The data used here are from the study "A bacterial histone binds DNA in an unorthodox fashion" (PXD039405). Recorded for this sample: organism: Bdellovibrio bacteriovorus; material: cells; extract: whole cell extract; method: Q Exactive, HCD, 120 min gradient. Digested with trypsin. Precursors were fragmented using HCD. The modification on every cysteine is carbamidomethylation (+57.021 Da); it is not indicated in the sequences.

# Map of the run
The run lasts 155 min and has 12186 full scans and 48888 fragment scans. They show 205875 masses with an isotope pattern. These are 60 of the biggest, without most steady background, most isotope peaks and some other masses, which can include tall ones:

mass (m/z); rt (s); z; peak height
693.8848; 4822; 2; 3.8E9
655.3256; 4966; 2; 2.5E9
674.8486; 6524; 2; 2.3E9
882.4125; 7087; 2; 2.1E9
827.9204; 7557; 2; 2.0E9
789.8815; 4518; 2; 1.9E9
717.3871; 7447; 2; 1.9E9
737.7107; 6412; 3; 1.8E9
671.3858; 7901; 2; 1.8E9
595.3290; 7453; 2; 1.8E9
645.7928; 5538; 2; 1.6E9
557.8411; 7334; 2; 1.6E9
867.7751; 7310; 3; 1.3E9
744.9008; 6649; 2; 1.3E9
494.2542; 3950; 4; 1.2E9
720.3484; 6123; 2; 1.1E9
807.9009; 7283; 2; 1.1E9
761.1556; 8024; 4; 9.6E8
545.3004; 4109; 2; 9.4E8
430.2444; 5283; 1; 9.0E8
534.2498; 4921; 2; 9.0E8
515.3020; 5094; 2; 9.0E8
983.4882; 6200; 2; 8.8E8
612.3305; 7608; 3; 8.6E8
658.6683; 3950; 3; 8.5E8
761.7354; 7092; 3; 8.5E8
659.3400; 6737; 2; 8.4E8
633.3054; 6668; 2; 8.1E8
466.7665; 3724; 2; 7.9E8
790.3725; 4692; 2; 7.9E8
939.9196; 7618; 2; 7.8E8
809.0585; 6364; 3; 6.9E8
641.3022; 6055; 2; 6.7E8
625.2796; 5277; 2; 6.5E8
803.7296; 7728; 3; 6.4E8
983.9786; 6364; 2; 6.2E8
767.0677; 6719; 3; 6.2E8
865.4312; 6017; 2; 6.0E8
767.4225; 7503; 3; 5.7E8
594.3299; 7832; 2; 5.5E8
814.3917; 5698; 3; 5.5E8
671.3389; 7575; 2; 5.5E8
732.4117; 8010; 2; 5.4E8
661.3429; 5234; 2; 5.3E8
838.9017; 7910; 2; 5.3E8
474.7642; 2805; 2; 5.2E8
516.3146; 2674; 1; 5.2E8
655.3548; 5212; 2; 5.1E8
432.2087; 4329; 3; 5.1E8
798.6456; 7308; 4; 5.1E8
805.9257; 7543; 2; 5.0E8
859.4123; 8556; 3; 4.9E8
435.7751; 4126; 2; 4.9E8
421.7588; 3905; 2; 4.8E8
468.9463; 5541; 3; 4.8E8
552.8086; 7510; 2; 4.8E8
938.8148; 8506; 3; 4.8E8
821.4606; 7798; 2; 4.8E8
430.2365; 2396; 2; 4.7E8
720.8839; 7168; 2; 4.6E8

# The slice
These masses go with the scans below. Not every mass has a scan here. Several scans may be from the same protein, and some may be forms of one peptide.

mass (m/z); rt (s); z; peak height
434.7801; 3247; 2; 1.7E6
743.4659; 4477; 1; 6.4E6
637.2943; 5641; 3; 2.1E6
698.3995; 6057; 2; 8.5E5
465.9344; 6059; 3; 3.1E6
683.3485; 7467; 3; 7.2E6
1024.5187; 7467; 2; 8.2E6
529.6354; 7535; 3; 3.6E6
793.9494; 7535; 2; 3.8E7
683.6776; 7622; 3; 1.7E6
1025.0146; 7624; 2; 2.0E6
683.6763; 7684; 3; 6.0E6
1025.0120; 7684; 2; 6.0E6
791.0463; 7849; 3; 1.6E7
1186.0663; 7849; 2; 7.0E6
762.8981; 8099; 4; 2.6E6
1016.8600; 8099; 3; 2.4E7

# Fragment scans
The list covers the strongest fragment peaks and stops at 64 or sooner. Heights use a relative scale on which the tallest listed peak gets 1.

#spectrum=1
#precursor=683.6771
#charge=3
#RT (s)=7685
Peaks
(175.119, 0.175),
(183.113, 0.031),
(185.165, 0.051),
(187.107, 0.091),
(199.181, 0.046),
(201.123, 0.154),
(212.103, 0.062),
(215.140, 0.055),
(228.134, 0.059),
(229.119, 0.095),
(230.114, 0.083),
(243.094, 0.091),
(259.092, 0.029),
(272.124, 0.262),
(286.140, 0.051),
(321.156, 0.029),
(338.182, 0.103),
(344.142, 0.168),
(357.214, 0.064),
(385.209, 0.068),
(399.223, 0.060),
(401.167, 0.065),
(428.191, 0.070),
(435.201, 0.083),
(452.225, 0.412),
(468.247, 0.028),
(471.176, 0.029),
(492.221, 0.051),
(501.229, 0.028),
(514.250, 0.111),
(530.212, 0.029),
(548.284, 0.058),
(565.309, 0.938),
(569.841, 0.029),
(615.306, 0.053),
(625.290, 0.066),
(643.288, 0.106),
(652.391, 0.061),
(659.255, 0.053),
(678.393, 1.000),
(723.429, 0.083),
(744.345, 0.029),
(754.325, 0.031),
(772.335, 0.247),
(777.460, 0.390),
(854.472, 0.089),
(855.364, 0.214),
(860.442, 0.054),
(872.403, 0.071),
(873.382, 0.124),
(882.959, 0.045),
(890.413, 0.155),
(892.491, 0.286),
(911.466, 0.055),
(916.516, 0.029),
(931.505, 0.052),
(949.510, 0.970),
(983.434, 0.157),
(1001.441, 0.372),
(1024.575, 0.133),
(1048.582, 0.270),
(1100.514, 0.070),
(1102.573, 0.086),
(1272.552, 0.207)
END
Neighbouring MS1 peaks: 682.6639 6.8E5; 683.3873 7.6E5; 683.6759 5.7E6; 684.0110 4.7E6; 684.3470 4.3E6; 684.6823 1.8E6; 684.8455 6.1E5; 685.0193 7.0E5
Rank 1: LN(deam)GVEEETQVGDVLLNYR
Posterior probability: 95%
Fragment annotation: 678.393 = y5; 949.510 = y8; 565.309 = y4; 452.225 = y3; 777.460 = y6; 1001.441 = b9; 892.491 = y7; 1048.582 = y9; 272.124 = internal N(deam)GV; 772.335 = b7; 855.364 = b8-H2O; 1272.552 = b12; 175.119 = y1; 983.434 = b9-H2O; 201.123 = a2; 873.382 = b8; 514.250 = b5; 643.288 = b6; 338.182 = y2; 229.119 = b2; 230.114 = internal TQ; 435.201 = y3-NH3; 1100.514 = b10; 385.209 = b4; 625.290 = b6-H2O; 401.167 = internal N(deam)GVE; 357.214 = a4; 212.103 = internal TQ-H2O; 228.134 = internal QV; 548.284 = y4-NH3; 931.505 = y8-H2O; 286.140 = b3; 754.325 = b7-H2O; 321.156 = y2-NH3; 744.345 = a7; 259.092 = internal EE

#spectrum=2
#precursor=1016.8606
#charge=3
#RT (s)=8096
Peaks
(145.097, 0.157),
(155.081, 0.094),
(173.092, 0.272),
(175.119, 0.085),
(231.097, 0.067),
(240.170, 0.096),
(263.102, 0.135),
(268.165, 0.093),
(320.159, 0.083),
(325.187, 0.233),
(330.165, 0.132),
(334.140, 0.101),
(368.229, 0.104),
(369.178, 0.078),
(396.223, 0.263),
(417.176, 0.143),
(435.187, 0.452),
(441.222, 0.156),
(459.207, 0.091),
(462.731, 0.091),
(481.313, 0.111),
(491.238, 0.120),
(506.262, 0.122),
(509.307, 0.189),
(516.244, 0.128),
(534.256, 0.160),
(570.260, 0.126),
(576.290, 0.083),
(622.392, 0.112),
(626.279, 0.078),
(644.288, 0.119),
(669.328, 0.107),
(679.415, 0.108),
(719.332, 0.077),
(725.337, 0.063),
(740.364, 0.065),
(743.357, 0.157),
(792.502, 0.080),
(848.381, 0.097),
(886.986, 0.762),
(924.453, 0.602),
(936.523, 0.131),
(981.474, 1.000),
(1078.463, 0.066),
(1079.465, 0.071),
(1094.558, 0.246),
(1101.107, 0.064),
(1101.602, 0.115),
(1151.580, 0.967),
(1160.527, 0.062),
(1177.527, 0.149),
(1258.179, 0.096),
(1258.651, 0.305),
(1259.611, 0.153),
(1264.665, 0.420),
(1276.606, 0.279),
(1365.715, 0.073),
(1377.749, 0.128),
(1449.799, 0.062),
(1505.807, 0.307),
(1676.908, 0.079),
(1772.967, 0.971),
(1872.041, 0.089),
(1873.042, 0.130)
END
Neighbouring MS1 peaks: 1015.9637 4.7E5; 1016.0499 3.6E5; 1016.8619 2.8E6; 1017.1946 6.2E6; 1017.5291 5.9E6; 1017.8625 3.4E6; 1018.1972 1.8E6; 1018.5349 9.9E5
Rank 1: TAFDVGQETEVVPGIGALLGLGPSAVEHER
Posterior probability: 99%
Fragment annotation: 981.474 = y9; 1772.967 = y18; 1151.580 = y11; 886.986 = y18++; 924.453 = y8; 435.187 = b4; 1264.665 = y12; 1505.807 = y15; 1276.606 = b12; 173.092 = b2; 396.223 = internal PGIGA; 1094.558 = y10; 325.187 = internal PGIG; 509.307 = internal PGIGAL; 534.256 = b5; 145.097 = a2; 441.222 = y3; 1177.527 = b11; 417.176 = b4-H2O; 263.102 = internal FD; 330.165 = internal TEV; 936.523 = y19++; 1873.042 = y19 iso1; 1377.749 = y13; 516.244 = b5-H2O; 570.260 = y4; 506.262 = a5; 491.238 = y9++; 1101.602 = y22++ iso1; 669.328 = y5; 334.140 = internal AFD; 848.381 = b8; 1258.179 = y25++; 155.081 = b2-H2O; 268.165 = internal PGI; 459.207 = internal ETEV; 462.731 = y8++; 1872.041 = y19; 175.119 = y1; 320.159 = b3; 576.290 = y11++; 719.332 = b7; 1079.465 = b10 iso1; 231.097 = internal ET; 1078.463 = b10; 740.364 = y6; 1101.107 = y22++; 1160.527 = b11-NH3

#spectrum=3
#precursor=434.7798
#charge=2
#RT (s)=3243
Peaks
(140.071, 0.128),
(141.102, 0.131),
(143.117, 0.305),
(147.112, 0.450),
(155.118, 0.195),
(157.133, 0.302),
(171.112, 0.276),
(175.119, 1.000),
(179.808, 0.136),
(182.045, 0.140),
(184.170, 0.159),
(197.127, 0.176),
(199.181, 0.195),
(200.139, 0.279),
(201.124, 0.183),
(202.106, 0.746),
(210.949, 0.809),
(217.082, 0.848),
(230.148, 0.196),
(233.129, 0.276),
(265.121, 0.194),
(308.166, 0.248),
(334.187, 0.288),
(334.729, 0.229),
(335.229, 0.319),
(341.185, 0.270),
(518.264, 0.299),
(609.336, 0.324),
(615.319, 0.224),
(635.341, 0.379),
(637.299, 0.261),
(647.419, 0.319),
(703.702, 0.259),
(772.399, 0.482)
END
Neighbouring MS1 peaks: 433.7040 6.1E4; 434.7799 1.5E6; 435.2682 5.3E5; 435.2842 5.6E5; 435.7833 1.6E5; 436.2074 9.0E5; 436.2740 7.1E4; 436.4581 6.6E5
Rank 1: unidentified

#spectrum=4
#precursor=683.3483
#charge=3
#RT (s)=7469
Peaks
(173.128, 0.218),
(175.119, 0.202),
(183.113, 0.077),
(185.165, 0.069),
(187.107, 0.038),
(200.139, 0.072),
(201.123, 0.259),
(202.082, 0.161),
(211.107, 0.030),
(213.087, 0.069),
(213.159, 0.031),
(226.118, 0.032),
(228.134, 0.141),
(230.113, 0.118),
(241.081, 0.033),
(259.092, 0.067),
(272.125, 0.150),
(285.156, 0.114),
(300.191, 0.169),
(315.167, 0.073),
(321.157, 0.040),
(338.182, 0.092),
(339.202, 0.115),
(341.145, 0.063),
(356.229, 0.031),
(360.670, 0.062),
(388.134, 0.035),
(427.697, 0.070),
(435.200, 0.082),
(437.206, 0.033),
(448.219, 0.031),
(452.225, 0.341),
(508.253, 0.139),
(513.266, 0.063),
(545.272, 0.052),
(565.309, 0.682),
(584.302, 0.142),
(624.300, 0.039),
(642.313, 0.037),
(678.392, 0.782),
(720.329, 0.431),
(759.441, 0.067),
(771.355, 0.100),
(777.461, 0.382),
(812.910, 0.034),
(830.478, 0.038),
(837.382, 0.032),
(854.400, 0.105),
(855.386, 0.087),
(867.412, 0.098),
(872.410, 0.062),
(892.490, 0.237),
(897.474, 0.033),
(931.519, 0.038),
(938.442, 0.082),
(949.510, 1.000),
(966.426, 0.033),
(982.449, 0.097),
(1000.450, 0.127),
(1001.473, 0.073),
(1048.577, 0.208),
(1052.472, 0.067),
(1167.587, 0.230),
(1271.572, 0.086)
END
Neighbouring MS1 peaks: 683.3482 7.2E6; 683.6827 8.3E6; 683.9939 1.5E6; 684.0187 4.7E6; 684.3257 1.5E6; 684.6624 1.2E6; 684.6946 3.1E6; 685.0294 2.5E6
Against scan 1, this peptide measures about 0.99 Da lighter. Shared peaks include that scan's y2, y3, y4, y5, y6, y7, y8 and y9. Moved by the same mass: scan 1's b2 to 228.134, b3 to 285.156, b5 to 513.266, b6 to 642.313, b7 to 771.355.
Rank 1: LNGVEEETQVGDVLLNYR
Posterior probability: 99%
Fragment annotation: 949.510 = y8; 678.392 = y5; 565.309 = y4; 777.461 = y6; 452.225 = y3; 892.490 = y7; 1048.577 = y9; 175.119 = y1; 272.125 = internal VGD; 228.134 = b2; 1000.450 = b9; 230.113 = internal TQ; 285.156 = b3; 771.355 = b7; 982.449 = b9-H2O; 338.182 = y2; 1271.572 = b12; 435.200 = y3-NH3; 200.139 = a2; 185.165 = internal VL-CO; 259.092 = internal EE; 513.266 = b5; 321.157 = y2-NH3; 624.300 = b6-H2O; 642.313 = b6; 388.134 = internal EEE; 241.081 = internal EE-H2O; 213.159 = internal VL; 211.107 = b2-NH3

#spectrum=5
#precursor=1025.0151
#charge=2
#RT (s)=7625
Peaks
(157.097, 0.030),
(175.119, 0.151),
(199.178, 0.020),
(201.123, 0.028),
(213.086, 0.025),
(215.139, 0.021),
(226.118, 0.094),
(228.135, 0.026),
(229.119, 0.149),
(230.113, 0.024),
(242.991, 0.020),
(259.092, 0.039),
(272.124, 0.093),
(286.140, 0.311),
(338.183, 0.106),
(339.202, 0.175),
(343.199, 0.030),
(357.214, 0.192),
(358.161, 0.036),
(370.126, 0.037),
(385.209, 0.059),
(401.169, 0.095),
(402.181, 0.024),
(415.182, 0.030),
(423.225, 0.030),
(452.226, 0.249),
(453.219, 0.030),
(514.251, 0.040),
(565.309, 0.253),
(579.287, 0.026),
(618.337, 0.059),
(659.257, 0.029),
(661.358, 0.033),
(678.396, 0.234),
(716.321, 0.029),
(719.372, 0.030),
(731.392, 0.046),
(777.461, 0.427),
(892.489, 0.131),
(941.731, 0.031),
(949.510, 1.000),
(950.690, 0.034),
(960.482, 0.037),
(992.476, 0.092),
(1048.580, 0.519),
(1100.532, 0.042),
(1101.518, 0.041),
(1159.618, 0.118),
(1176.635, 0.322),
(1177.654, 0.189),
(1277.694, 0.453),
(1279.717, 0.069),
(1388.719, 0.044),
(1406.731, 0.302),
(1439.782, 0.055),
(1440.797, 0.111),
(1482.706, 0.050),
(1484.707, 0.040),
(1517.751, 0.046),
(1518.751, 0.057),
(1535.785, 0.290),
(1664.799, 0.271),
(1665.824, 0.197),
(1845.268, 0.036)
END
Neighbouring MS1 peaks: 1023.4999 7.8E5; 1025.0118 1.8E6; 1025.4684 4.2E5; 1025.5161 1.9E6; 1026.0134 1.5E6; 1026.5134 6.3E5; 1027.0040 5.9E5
The same neutral mass as scan 1, in a different charge state. Recurring here: scan 1's y2, y3, y4, y5, y6, y7, y8 and y9.
Rank 1: LN(deam)GVEEETQVGDVLLNYR
Posterior probability: 98%
Fragment annotation: 949.510 = y8; 1048.580 = y9; 1277.694 = y11; 777.461 = y6; 1176.635 = y10; 286.140 = b3; 1406.731 = y12; 1535.785 = y13; 1664.799 = y14; 565.309 = y4; 452.226 = y3; 678.396 = y5; 357.214 = a4; 175.119 = y1; 229.119 = b2; 892.489 = y7; 1159.618 = y10-NH3; 338.183 = y2; 401.169 = internal N(deam)GVE; 272.124 = internal N(deam)GV; 385.209 = b4; 1518.751 = y13-NH3; 1517.751 = y13-H2O; 1388.719 = y12-H2O; 514.251 = b5; 1484.707 = b14; 259.092 = internal EE; 358.161 = internal VEE; 415.182 = internal GVEE; 157.097 = internal GV; 201.123 = a2; 228.135 = internal QV; 230.113 = internal TQ

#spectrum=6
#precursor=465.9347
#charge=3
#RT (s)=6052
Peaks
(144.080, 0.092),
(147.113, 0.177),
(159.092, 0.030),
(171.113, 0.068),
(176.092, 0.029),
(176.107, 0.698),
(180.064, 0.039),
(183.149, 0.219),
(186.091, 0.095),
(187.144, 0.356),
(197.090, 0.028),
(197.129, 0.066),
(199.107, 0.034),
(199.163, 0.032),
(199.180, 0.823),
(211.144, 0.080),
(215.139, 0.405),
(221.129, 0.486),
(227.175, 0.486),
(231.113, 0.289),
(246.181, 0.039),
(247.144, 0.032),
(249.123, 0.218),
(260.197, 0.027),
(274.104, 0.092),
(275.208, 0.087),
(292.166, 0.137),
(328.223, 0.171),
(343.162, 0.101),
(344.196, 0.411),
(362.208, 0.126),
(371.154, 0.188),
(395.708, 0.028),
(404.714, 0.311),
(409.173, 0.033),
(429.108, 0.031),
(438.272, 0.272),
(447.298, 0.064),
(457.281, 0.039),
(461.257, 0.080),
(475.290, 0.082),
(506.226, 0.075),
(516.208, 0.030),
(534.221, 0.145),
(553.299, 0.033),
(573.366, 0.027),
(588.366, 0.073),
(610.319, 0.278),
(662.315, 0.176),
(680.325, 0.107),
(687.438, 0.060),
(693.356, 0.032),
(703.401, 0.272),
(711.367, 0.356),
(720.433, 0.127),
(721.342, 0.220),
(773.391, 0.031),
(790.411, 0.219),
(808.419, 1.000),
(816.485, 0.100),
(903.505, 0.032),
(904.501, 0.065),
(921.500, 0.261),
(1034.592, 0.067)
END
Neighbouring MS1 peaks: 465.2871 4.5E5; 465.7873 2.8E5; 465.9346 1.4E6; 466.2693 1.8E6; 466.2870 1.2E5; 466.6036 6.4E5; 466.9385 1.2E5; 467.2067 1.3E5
Rank 1: FTLILPTGDYKK
Posterior probability: 99%
Fragment annotation: 808.419 = y7; 199.180 = internal LI-CO; 227.175 = internal LI; 221.129 = a2; 344.196 = b3-H2O; 215.139 = internal TL; 187.144 = internal TL-CO; 711.367 = y6; 404.714 = y7++; 231.113 = b2-H2O; 610.319 = y5; 438.272 = y3; 921.500 = y8; 790.411 = y7-H2O; 183.149 = internal LP-CO; 249.123 = b2; 371.154 = internal PTGD; 147.113 = y1; 662.315 = internal PTGDYK; 328.223 = internal TLI; 534.221 = internal PTGDY; 292.166 = internal YK; 362.208 = b3; 274.104 = internal TGD; 275.208 = y2; 475.290 = b4; 211.144 = internal LP; 461.257 = y8++; 171.113 = internal PT-CO; 1034.592 = y9; 197.129 = internal TL-H2O; 447.298 = a4; 457.281 = b4-H2O; 199.107 = internal PT; 553.299 = y4; 903.505 = y8-H2O; 693.356 = y6-H2O; 395.708 = y7-H2O++

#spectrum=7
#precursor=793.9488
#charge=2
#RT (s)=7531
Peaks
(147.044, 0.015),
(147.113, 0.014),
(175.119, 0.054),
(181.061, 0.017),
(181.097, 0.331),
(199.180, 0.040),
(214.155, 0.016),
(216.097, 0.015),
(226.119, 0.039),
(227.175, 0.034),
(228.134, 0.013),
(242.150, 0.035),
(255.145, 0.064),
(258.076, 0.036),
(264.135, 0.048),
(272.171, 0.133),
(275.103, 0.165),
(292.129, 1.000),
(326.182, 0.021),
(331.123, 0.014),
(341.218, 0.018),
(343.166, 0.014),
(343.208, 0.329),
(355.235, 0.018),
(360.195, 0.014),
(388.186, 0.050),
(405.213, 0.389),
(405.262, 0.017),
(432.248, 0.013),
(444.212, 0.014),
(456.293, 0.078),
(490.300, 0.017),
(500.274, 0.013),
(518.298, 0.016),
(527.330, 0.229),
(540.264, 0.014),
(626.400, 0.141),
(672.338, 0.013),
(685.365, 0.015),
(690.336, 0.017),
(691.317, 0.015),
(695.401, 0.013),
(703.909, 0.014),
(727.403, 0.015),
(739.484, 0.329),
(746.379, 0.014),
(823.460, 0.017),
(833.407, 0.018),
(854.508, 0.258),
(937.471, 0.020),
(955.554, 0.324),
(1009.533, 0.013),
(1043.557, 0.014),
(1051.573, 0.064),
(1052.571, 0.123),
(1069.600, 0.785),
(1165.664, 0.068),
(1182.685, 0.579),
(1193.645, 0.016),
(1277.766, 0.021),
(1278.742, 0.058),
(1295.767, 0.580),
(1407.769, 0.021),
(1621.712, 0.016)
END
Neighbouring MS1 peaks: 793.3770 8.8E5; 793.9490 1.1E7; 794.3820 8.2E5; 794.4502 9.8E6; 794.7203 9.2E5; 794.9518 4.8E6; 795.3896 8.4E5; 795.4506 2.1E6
Rank 1: YQLLNTDLVAIAPR
Posterior probability: 99%
Fragment annotation: 292.129 = b2; 1069.600 = y10; 1295.767 = y12; 1182.685 = y11; 405.213 = b3; 343.208 = y3; 739.484 = y7; 955.554 = y9; 854.508 = y8; 527.330 = y5; 275.103 = b2-NH3; 626.400 = y6; 272.171 = y2; 1052.571 = y10-NH3; 456.293 = y4; 1165.664 = y11-NH3; 255.145 = y2-NH3; 1278.742 = y12-NH3; 175.119 = y1; 388.186 = b3-NH3; 264.135 = a2; 199.180 = internal LL-CO; 242.150 = internal QL; 227.175 = internal LL; 1277.766 = y12-H2O; 326.182 = y3-NH3; 341.218 = internal LLN; 355.235 = internal QLL; 490.300 = a4; 214.155 = internal QL-CO; 518.298 = b4; 216.097 = internal NT; 703.909 = y13-NH3++; 331.123 = internal NTD; 228.134 = internal LN

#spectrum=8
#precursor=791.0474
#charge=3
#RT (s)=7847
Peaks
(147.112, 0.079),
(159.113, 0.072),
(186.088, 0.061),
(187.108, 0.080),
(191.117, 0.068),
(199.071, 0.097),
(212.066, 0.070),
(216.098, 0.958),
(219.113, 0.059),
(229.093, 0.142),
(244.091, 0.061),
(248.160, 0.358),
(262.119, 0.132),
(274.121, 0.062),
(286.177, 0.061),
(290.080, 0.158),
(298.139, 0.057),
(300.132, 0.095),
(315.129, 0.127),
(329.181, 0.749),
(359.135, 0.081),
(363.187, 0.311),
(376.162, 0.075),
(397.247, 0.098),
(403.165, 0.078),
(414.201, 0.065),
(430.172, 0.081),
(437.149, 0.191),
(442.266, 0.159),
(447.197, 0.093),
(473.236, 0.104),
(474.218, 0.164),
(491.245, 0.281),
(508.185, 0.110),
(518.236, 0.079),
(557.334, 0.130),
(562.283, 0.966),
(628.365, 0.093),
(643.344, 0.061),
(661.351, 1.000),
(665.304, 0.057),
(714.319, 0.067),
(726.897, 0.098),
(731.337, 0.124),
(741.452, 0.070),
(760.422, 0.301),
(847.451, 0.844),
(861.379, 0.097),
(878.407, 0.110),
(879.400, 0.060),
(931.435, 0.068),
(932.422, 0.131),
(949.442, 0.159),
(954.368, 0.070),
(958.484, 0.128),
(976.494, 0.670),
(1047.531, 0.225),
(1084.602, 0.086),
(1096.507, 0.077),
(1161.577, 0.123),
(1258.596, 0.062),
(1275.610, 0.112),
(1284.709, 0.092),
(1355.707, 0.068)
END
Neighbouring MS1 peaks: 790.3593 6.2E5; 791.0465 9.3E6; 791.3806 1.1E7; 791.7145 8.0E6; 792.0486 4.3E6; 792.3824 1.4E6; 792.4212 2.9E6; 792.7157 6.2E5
Rank 1: TNLLCEFAFNNAESVVAQDTK
Posterior probability: 99%
Fragment annotation: 661.351 = y6; 562.283 = y5; 216.098 = b2; 847.451 = y8; 329.181 = b3; 976.494 = y9; 248.160 = y2; 363.187 = y3; 760.422 = y7; 491.245 = y4; 1047.531 = y10; 437.149 = internal CEF; 474.218 = y4-NH3; 442.266 = b4; 949.442 = b8; 290.080 = internal CE; 229.093 = internal NN; 262.119 = internal FN; 932.422 = b8-NH3; 958.484 = y9-H2O; 315.129 = internal NAE; 731.337 = b6; 1161.577 = y11; 1275.610 = y12; 508.185 = internal CEFA; 878.407 = b7; 473.236 = y4-H2O; 199.071 = b2-NH3; 861.379 = b7-NH3; 300.132 = internal NNA; 447.197 = internal AFNN; 187.108 = internal SV; 147.112 = y1; 403.165 = internal LCE; 1096.507 = b9; 376.162 = internal FNN; 159.113 = internal SV-CO; 191.117 = internal FA-CO; 931.435 = b8-H2O; 414.201 = internal VAQD; 1258.596 = y12-NH3; 274.121 = internal LC; 643.344 = y6-H2O; 186.088 = internal NA; 286.177 = internal SVV; 244.091 = internal QD; 219.113 = internal FA

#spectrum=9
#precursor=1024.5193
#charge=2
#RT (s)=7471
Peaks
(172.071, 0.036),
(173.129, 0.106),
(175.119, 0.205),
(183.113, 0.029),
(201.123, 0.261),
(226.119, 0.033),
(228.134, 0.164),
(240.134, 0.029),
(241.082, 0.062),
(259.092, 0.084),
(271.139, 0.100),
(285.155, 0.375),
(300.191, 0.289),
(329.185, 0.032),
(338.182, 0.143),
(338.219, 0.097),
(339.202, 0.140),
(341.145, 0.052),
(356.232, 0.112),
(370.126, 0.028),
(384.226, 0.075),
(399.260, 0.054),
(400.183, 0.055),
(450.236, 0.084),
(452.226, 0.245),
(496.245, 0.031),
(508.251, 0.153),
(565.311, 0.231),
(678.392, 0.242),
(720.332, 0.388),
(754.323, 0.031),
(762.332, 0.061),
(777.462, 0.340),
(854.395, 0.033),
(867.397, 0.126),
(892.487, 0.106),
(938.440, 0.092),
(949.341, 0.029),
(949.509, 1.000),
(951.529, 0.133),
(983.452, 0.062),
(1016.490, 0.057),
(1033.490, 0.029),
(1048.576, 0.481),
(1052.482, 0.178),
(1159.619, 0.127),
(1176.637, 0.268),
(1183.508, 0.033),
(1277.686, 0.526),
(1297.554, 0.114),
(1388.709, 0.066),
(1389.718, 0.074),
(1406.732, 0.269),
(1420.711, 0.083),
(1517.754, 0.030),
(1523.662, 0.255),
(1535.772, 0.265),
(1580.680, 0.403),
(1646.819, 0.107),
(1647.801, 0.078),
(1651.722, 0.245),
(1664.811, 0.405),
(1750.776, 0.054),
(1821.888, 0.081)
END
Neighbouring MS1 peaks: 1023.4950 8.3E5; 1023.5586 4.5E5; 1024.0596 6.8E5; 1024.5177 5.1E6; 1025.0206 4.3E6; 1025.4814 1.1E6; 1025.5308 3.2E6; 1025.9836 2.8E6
The same neutral mass as scan 4, in a different charge state and at about the same time. Shared peaks include scan 4's y2, y3, y4, y5, y6, y7, y8 and y9.
Rank 1: LNGVEEETQVGDVLLNYR
Posterior probability: 99%
Fragment annotation: 949.509 = y8; 1277.686 = y11; 1048.576 = y9; 1664.811 = y14; 285.155 = b3; 777.462 = y6; 1406.732 = y12; 1176.637 = y10; 1535.772 = y13; 452.226 = y3; 678.392 = y5; 565.311 = y4; 175.119 = y1; 228.134 = b2; 338.182 = y2; 1159.619 = y10-NH3; 356.232 = a4; 892.487 = y7; 271.139 = internal NGV; 259.092 = internal EE; 1647.801 = y14-NH3; 384.226 = b4; 1389.718 = y12-H2O iso1; 1388.709 = y12-H2O; 241.082 = internal EE-H2O; 400.183 = internal NGVE; 172.071 = internal NG; 854.395 = b8-H2O; 329.185 = internal TQV; 754.323 = b7-NH3; 496.245 = b5-NH3; 1517.754 = y13-H2O

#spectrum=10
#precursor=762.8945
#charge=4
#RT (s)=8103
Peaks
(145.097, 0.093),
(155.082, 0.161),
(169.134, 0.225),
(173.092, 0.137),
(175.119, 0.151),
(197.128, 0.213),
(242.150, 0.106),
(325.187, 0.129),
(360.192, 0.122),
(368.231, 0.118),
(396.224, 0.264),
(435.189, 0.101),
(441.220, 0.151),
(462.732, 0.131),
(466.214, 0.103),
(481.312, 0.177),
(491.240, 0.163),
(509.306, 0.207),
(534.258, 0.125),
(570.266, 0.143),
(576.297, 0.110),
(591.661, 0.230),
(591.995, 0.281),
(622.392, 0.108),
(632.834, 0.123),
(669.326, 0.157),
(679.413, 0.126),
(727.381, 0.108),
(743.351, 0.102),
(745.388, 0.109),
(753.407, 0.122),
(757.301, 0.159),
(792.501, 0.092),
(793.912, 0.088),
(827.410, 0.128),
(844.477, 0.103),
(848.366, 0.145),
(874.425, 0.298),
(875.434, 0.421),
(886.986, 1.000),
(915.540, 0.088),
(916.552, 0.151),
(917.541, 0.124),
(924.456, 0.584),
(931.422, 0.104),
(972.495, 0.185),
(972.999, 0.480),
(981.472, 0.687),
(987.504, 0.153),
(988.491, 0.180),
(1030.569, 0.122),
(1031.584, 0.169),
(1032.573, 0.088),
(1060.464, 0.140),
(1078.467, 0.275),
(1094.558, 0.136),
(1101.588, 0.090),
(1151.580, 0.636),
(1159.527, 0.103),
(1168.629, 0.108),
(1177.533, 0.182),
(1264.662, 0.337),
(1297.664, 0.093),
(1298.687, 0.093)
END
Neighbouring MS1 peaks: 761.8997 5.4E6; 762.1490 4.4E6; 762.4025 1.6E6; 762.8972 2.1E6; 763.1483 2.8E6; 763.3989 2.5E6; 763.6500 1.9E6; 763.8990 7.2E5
Same neutral mass as scan 2, in a different charge state and at about the same time. Shared peaks include that scan's y8++, y9, y9++, y10, y11, y11++, y12 and y18++.
Rank 1: TAFDVGQETEVVPGIGALLGLGPSAVEHER
Posterior probability: 99%
Fragment annotation: 886.986 = y18++; 981.472 = y9; 1151.580 = y11; 924.456 = y8; 1264.662 = y12; 591.995 = y18+++ iso1; 1078.467 = b10; 396.224 = internal PGIGA; 591.661 = y18+++; 169.134 = internal VP-CO; 197.128 = internal VP; 509.306 = internal PGIGAL; 1177.533 = b11; 491.240 = y9++; 155.082 = b2-H2O; 669.326 = y5; 441.220 = y3; 175.119 = y1; 848.366 = b8; 570.266 = y4; 1060.464 = b10-H2O; 173.092 = b2; 1094.558 = y10; 462.732 = y8++; 325.187 = internal PGIG; 827.410 = y7; 534.258 = b5; 632.834 = y12++; 753.407 = y15++; 576.297 = y11++; 242.150 = internal IGA; 931.422 = b9-H2O; 1159.527 = b11-H2O; 435.189 = b4; 145.097 = a2; 1298.687 = y26-H2O++

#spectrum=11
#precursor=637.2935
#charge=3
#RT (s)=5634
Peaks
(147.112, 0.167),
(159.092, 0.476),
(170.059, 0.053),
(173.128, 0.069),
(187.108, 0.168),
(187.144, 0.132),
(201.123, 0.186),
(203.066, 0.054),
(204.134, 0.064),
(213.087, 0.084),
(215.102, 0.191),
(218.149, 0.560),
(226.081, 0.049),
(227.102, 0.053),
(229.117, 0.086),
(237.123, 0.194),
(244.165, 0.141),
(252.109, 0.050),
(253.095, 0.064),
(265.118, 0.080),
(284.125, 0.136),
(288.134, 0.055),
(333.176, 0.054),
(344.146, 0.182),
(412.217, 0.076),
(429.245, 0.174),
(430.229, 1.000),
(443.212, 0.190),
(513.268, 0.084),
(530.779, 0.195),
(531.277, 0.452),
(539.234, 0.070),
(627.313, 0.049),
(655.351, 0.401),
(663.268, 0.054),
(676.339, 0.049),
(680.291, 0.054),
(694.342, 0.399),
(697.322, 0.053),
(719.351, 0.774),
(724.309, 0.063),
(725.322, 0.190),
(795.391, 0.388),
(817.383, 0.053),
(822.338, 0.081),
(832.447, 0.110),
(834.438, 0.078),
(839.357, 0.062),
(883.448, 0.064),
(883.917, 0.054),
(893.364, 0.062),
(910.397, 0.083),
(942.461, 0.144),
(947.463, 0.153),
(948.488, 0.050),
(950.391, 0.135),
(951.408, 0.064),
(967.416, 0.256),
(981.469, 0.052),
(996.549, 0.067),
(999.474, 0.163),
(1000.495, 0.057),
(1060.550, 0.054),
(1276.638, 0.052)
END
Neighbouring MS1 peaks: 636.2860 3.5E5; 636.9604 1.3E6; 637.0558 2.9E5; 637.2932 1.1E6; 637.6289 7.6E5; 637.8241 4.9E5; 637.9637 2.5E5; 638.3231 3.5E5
Rank 1: WTNHWNAGFTYTPDAK as its M+1 isotope
Posterior probability: 99%
Fragment annotation: 430.229 = y4; 218.149 = y2; 159.092 = immonium W; 531.277 = y5; 694.342 = y6; 795.391 = y7; 967.416 = b8; 237.123 = internal TY-CO; 725.322 = b5; 201.123 = y2-NH3; 147.112 = y1; 999.474 = y9; 942.461 = y8; 284.125 = internal PDA; 950.391 = b8-NH3; 213.087 = internal PD; 513.268 = y5-H2O; 910.397 = b7; 822.338 = b6-NH3; 265.118 = internal TY; 412.217 = y4-H2O; 539.234 = b4; 893.364 = b7-NH3; 839.357 = b6; 288.134 = b2; 333.176 = y3; 697.322 = a5; 981.469 = y9-H2O; 252.109 = internal NH; 676.339 = y6-H2O

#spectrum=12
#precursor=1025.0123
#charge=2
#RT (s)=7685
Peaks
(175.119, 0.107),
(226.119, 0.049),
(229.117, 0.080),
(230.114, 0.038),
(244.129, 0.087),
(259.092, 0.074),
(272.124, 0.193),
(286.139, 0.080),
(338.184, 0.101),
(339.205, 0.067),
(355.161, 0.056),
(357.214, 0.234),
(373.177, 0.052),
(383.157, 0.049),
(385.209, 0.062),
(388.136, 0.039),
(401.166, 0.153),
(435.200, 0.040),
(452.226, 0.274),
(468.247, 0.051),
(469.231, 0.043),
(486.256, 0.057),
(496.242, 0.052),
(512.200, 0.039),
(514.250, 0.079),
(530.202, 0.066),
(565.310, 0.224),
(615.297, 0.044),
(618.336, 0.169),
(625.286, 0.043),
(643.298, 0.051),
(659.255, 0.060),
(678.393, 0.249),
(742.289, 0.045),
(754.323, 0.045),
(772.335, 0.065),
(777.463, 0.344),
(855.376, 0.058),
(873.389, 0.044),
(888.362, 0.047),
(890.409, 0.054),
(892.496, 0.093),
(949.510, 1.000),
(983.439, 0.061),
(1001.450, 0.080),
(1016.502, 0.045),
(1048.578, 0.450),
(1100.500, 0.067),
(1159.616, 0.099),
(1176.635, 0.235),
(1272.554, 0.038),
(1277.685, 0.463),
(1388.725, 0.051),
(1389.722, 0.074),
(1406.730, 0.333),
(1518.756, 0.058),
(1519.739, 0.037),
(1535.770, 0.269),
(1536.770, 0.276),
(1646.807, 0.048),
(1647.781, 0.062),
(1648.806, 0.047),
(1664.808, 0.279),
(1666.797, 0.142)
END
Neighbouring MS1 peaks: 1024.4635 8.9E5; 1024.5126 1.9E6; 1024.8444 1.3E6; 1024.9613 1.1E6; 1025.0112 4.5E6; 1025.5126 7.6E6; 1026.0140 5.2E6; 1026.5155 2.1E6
Same neutral mass as scan 1, at another charge and at about the same time. Shared peaks include that scan's y2, y3, y4, y5, y6, y7, y8 and y9.
Rank 1: LN(deam)GVEEETQVGDVLLNYR
Posterior probability: 98%
Fragment annotation: 949.510 = y8; 1277.685 = y11; 1048.578 = y9; 777.463 = y6; 1406.730 = y12; 1664.808 = y14; 1536.770 = y13 iso1; 452.226 = y3; 1535.770 = y13; 678.393 = y5; 1176.635 = y10; 357.214 = a4; 565.310 = y4; 272.124 = internal N(deam)GV; 401.166 = internal N(deam)GVE; 175.119 = y1; 338.184 = y2; 1159.616 = y10-NH3; 892.496 = y7; 286.139 = b3; 1001.450 = b9; 229.117 = b2; 514.250 = b5; 259.092 = internal EE; 1389.722 = y12-H2O iso1; 1100.500 = b10; 772.335 = b7; 385.209 = b4; 1647.781 = y14-NH3; 983.439 = b9-H2O; 1518.756 = y13-NH3; 855.376 = b8-H2O; 486.256 = a5; 496.242 = b5-H2O; 1388.725 = y12-H2O; 643.298 = b6; 1646.807 = y14-H2O; 754.323 = b7-H2O; 1016.502 = prec-NH3++; 615.297 = a6; 873.389 = b8; 625.286 = b6-H2O; 435.200 = y3-NH3; 388.136 = internal EEE; 1272.554 = b12; 230.114 = internal TQ

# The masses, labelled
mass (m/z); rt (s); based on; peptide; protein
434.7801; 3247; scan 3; no label; -
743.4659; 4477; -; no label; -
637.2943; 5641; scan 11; WTNHWNAGFTYTPDAK as its M+1 isotope; Transporter (Q6MR39)
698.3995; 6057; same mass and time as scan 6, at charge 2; FTLILPTGDYKK; Transporter (Q6MR39)
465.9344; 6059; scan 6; FTLILPTGDYKK; Transporter (Q6MR39)
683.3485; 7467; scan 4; LNGVEEETQVGDVLLNYR; Transporter (Q6MR39)
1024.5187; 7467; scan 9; LNGVEEETQVGDVLLNYR; Transporter (Q6MR39)
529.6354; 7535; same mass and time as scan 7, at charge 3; YQLLNTDLVAIAPR; Transporter (Q6MR39)
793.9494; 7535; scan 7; YQLLNTDLVAIAPR; Transporter (Q6MR39)
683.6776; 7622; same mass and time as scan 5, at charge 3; LN(deam)GVEEETQVGDVLLNYR; Transporter (Q6MR39)
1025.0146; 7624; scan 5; LN(deam)GVEEETQVGDVLLNYR; Transporter (Q6MR39)
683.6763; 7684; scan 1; LN(deam)GVEEETQVGDVLLNYR; Transporter (Q6MR39)
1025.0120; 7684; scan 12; LN(deam)GVEEETQVGDVLLNYR; Transporter (Q6MR39)
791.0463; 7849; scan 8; TNLLCEFAFNNAESVVAQDTK; Transporter (Q6MR39)
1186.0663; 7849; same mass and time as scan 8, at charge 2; TNLLCEFAFNNAESVVAQDTK; Transporter (Q6MR39)
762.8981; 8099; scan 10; TAFDVGQETEVVPGIGALLGLGPSAVEHER; Transporter (Q6MR39)
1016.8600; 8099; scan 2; TAFDVGQETEVVPGIGALLGLGPSAVEHER; Transporter (Q6MR39)

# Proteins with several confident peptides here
- Scans 1, 2, 4, 5, 6, 7, 8, 9, 10, 11 and 12: 6 peptides of Transporter (Bd0260, Q6MR39). These scans cover residues 84-127, 150-165, 191-211 and 225-254 of its 267 residues.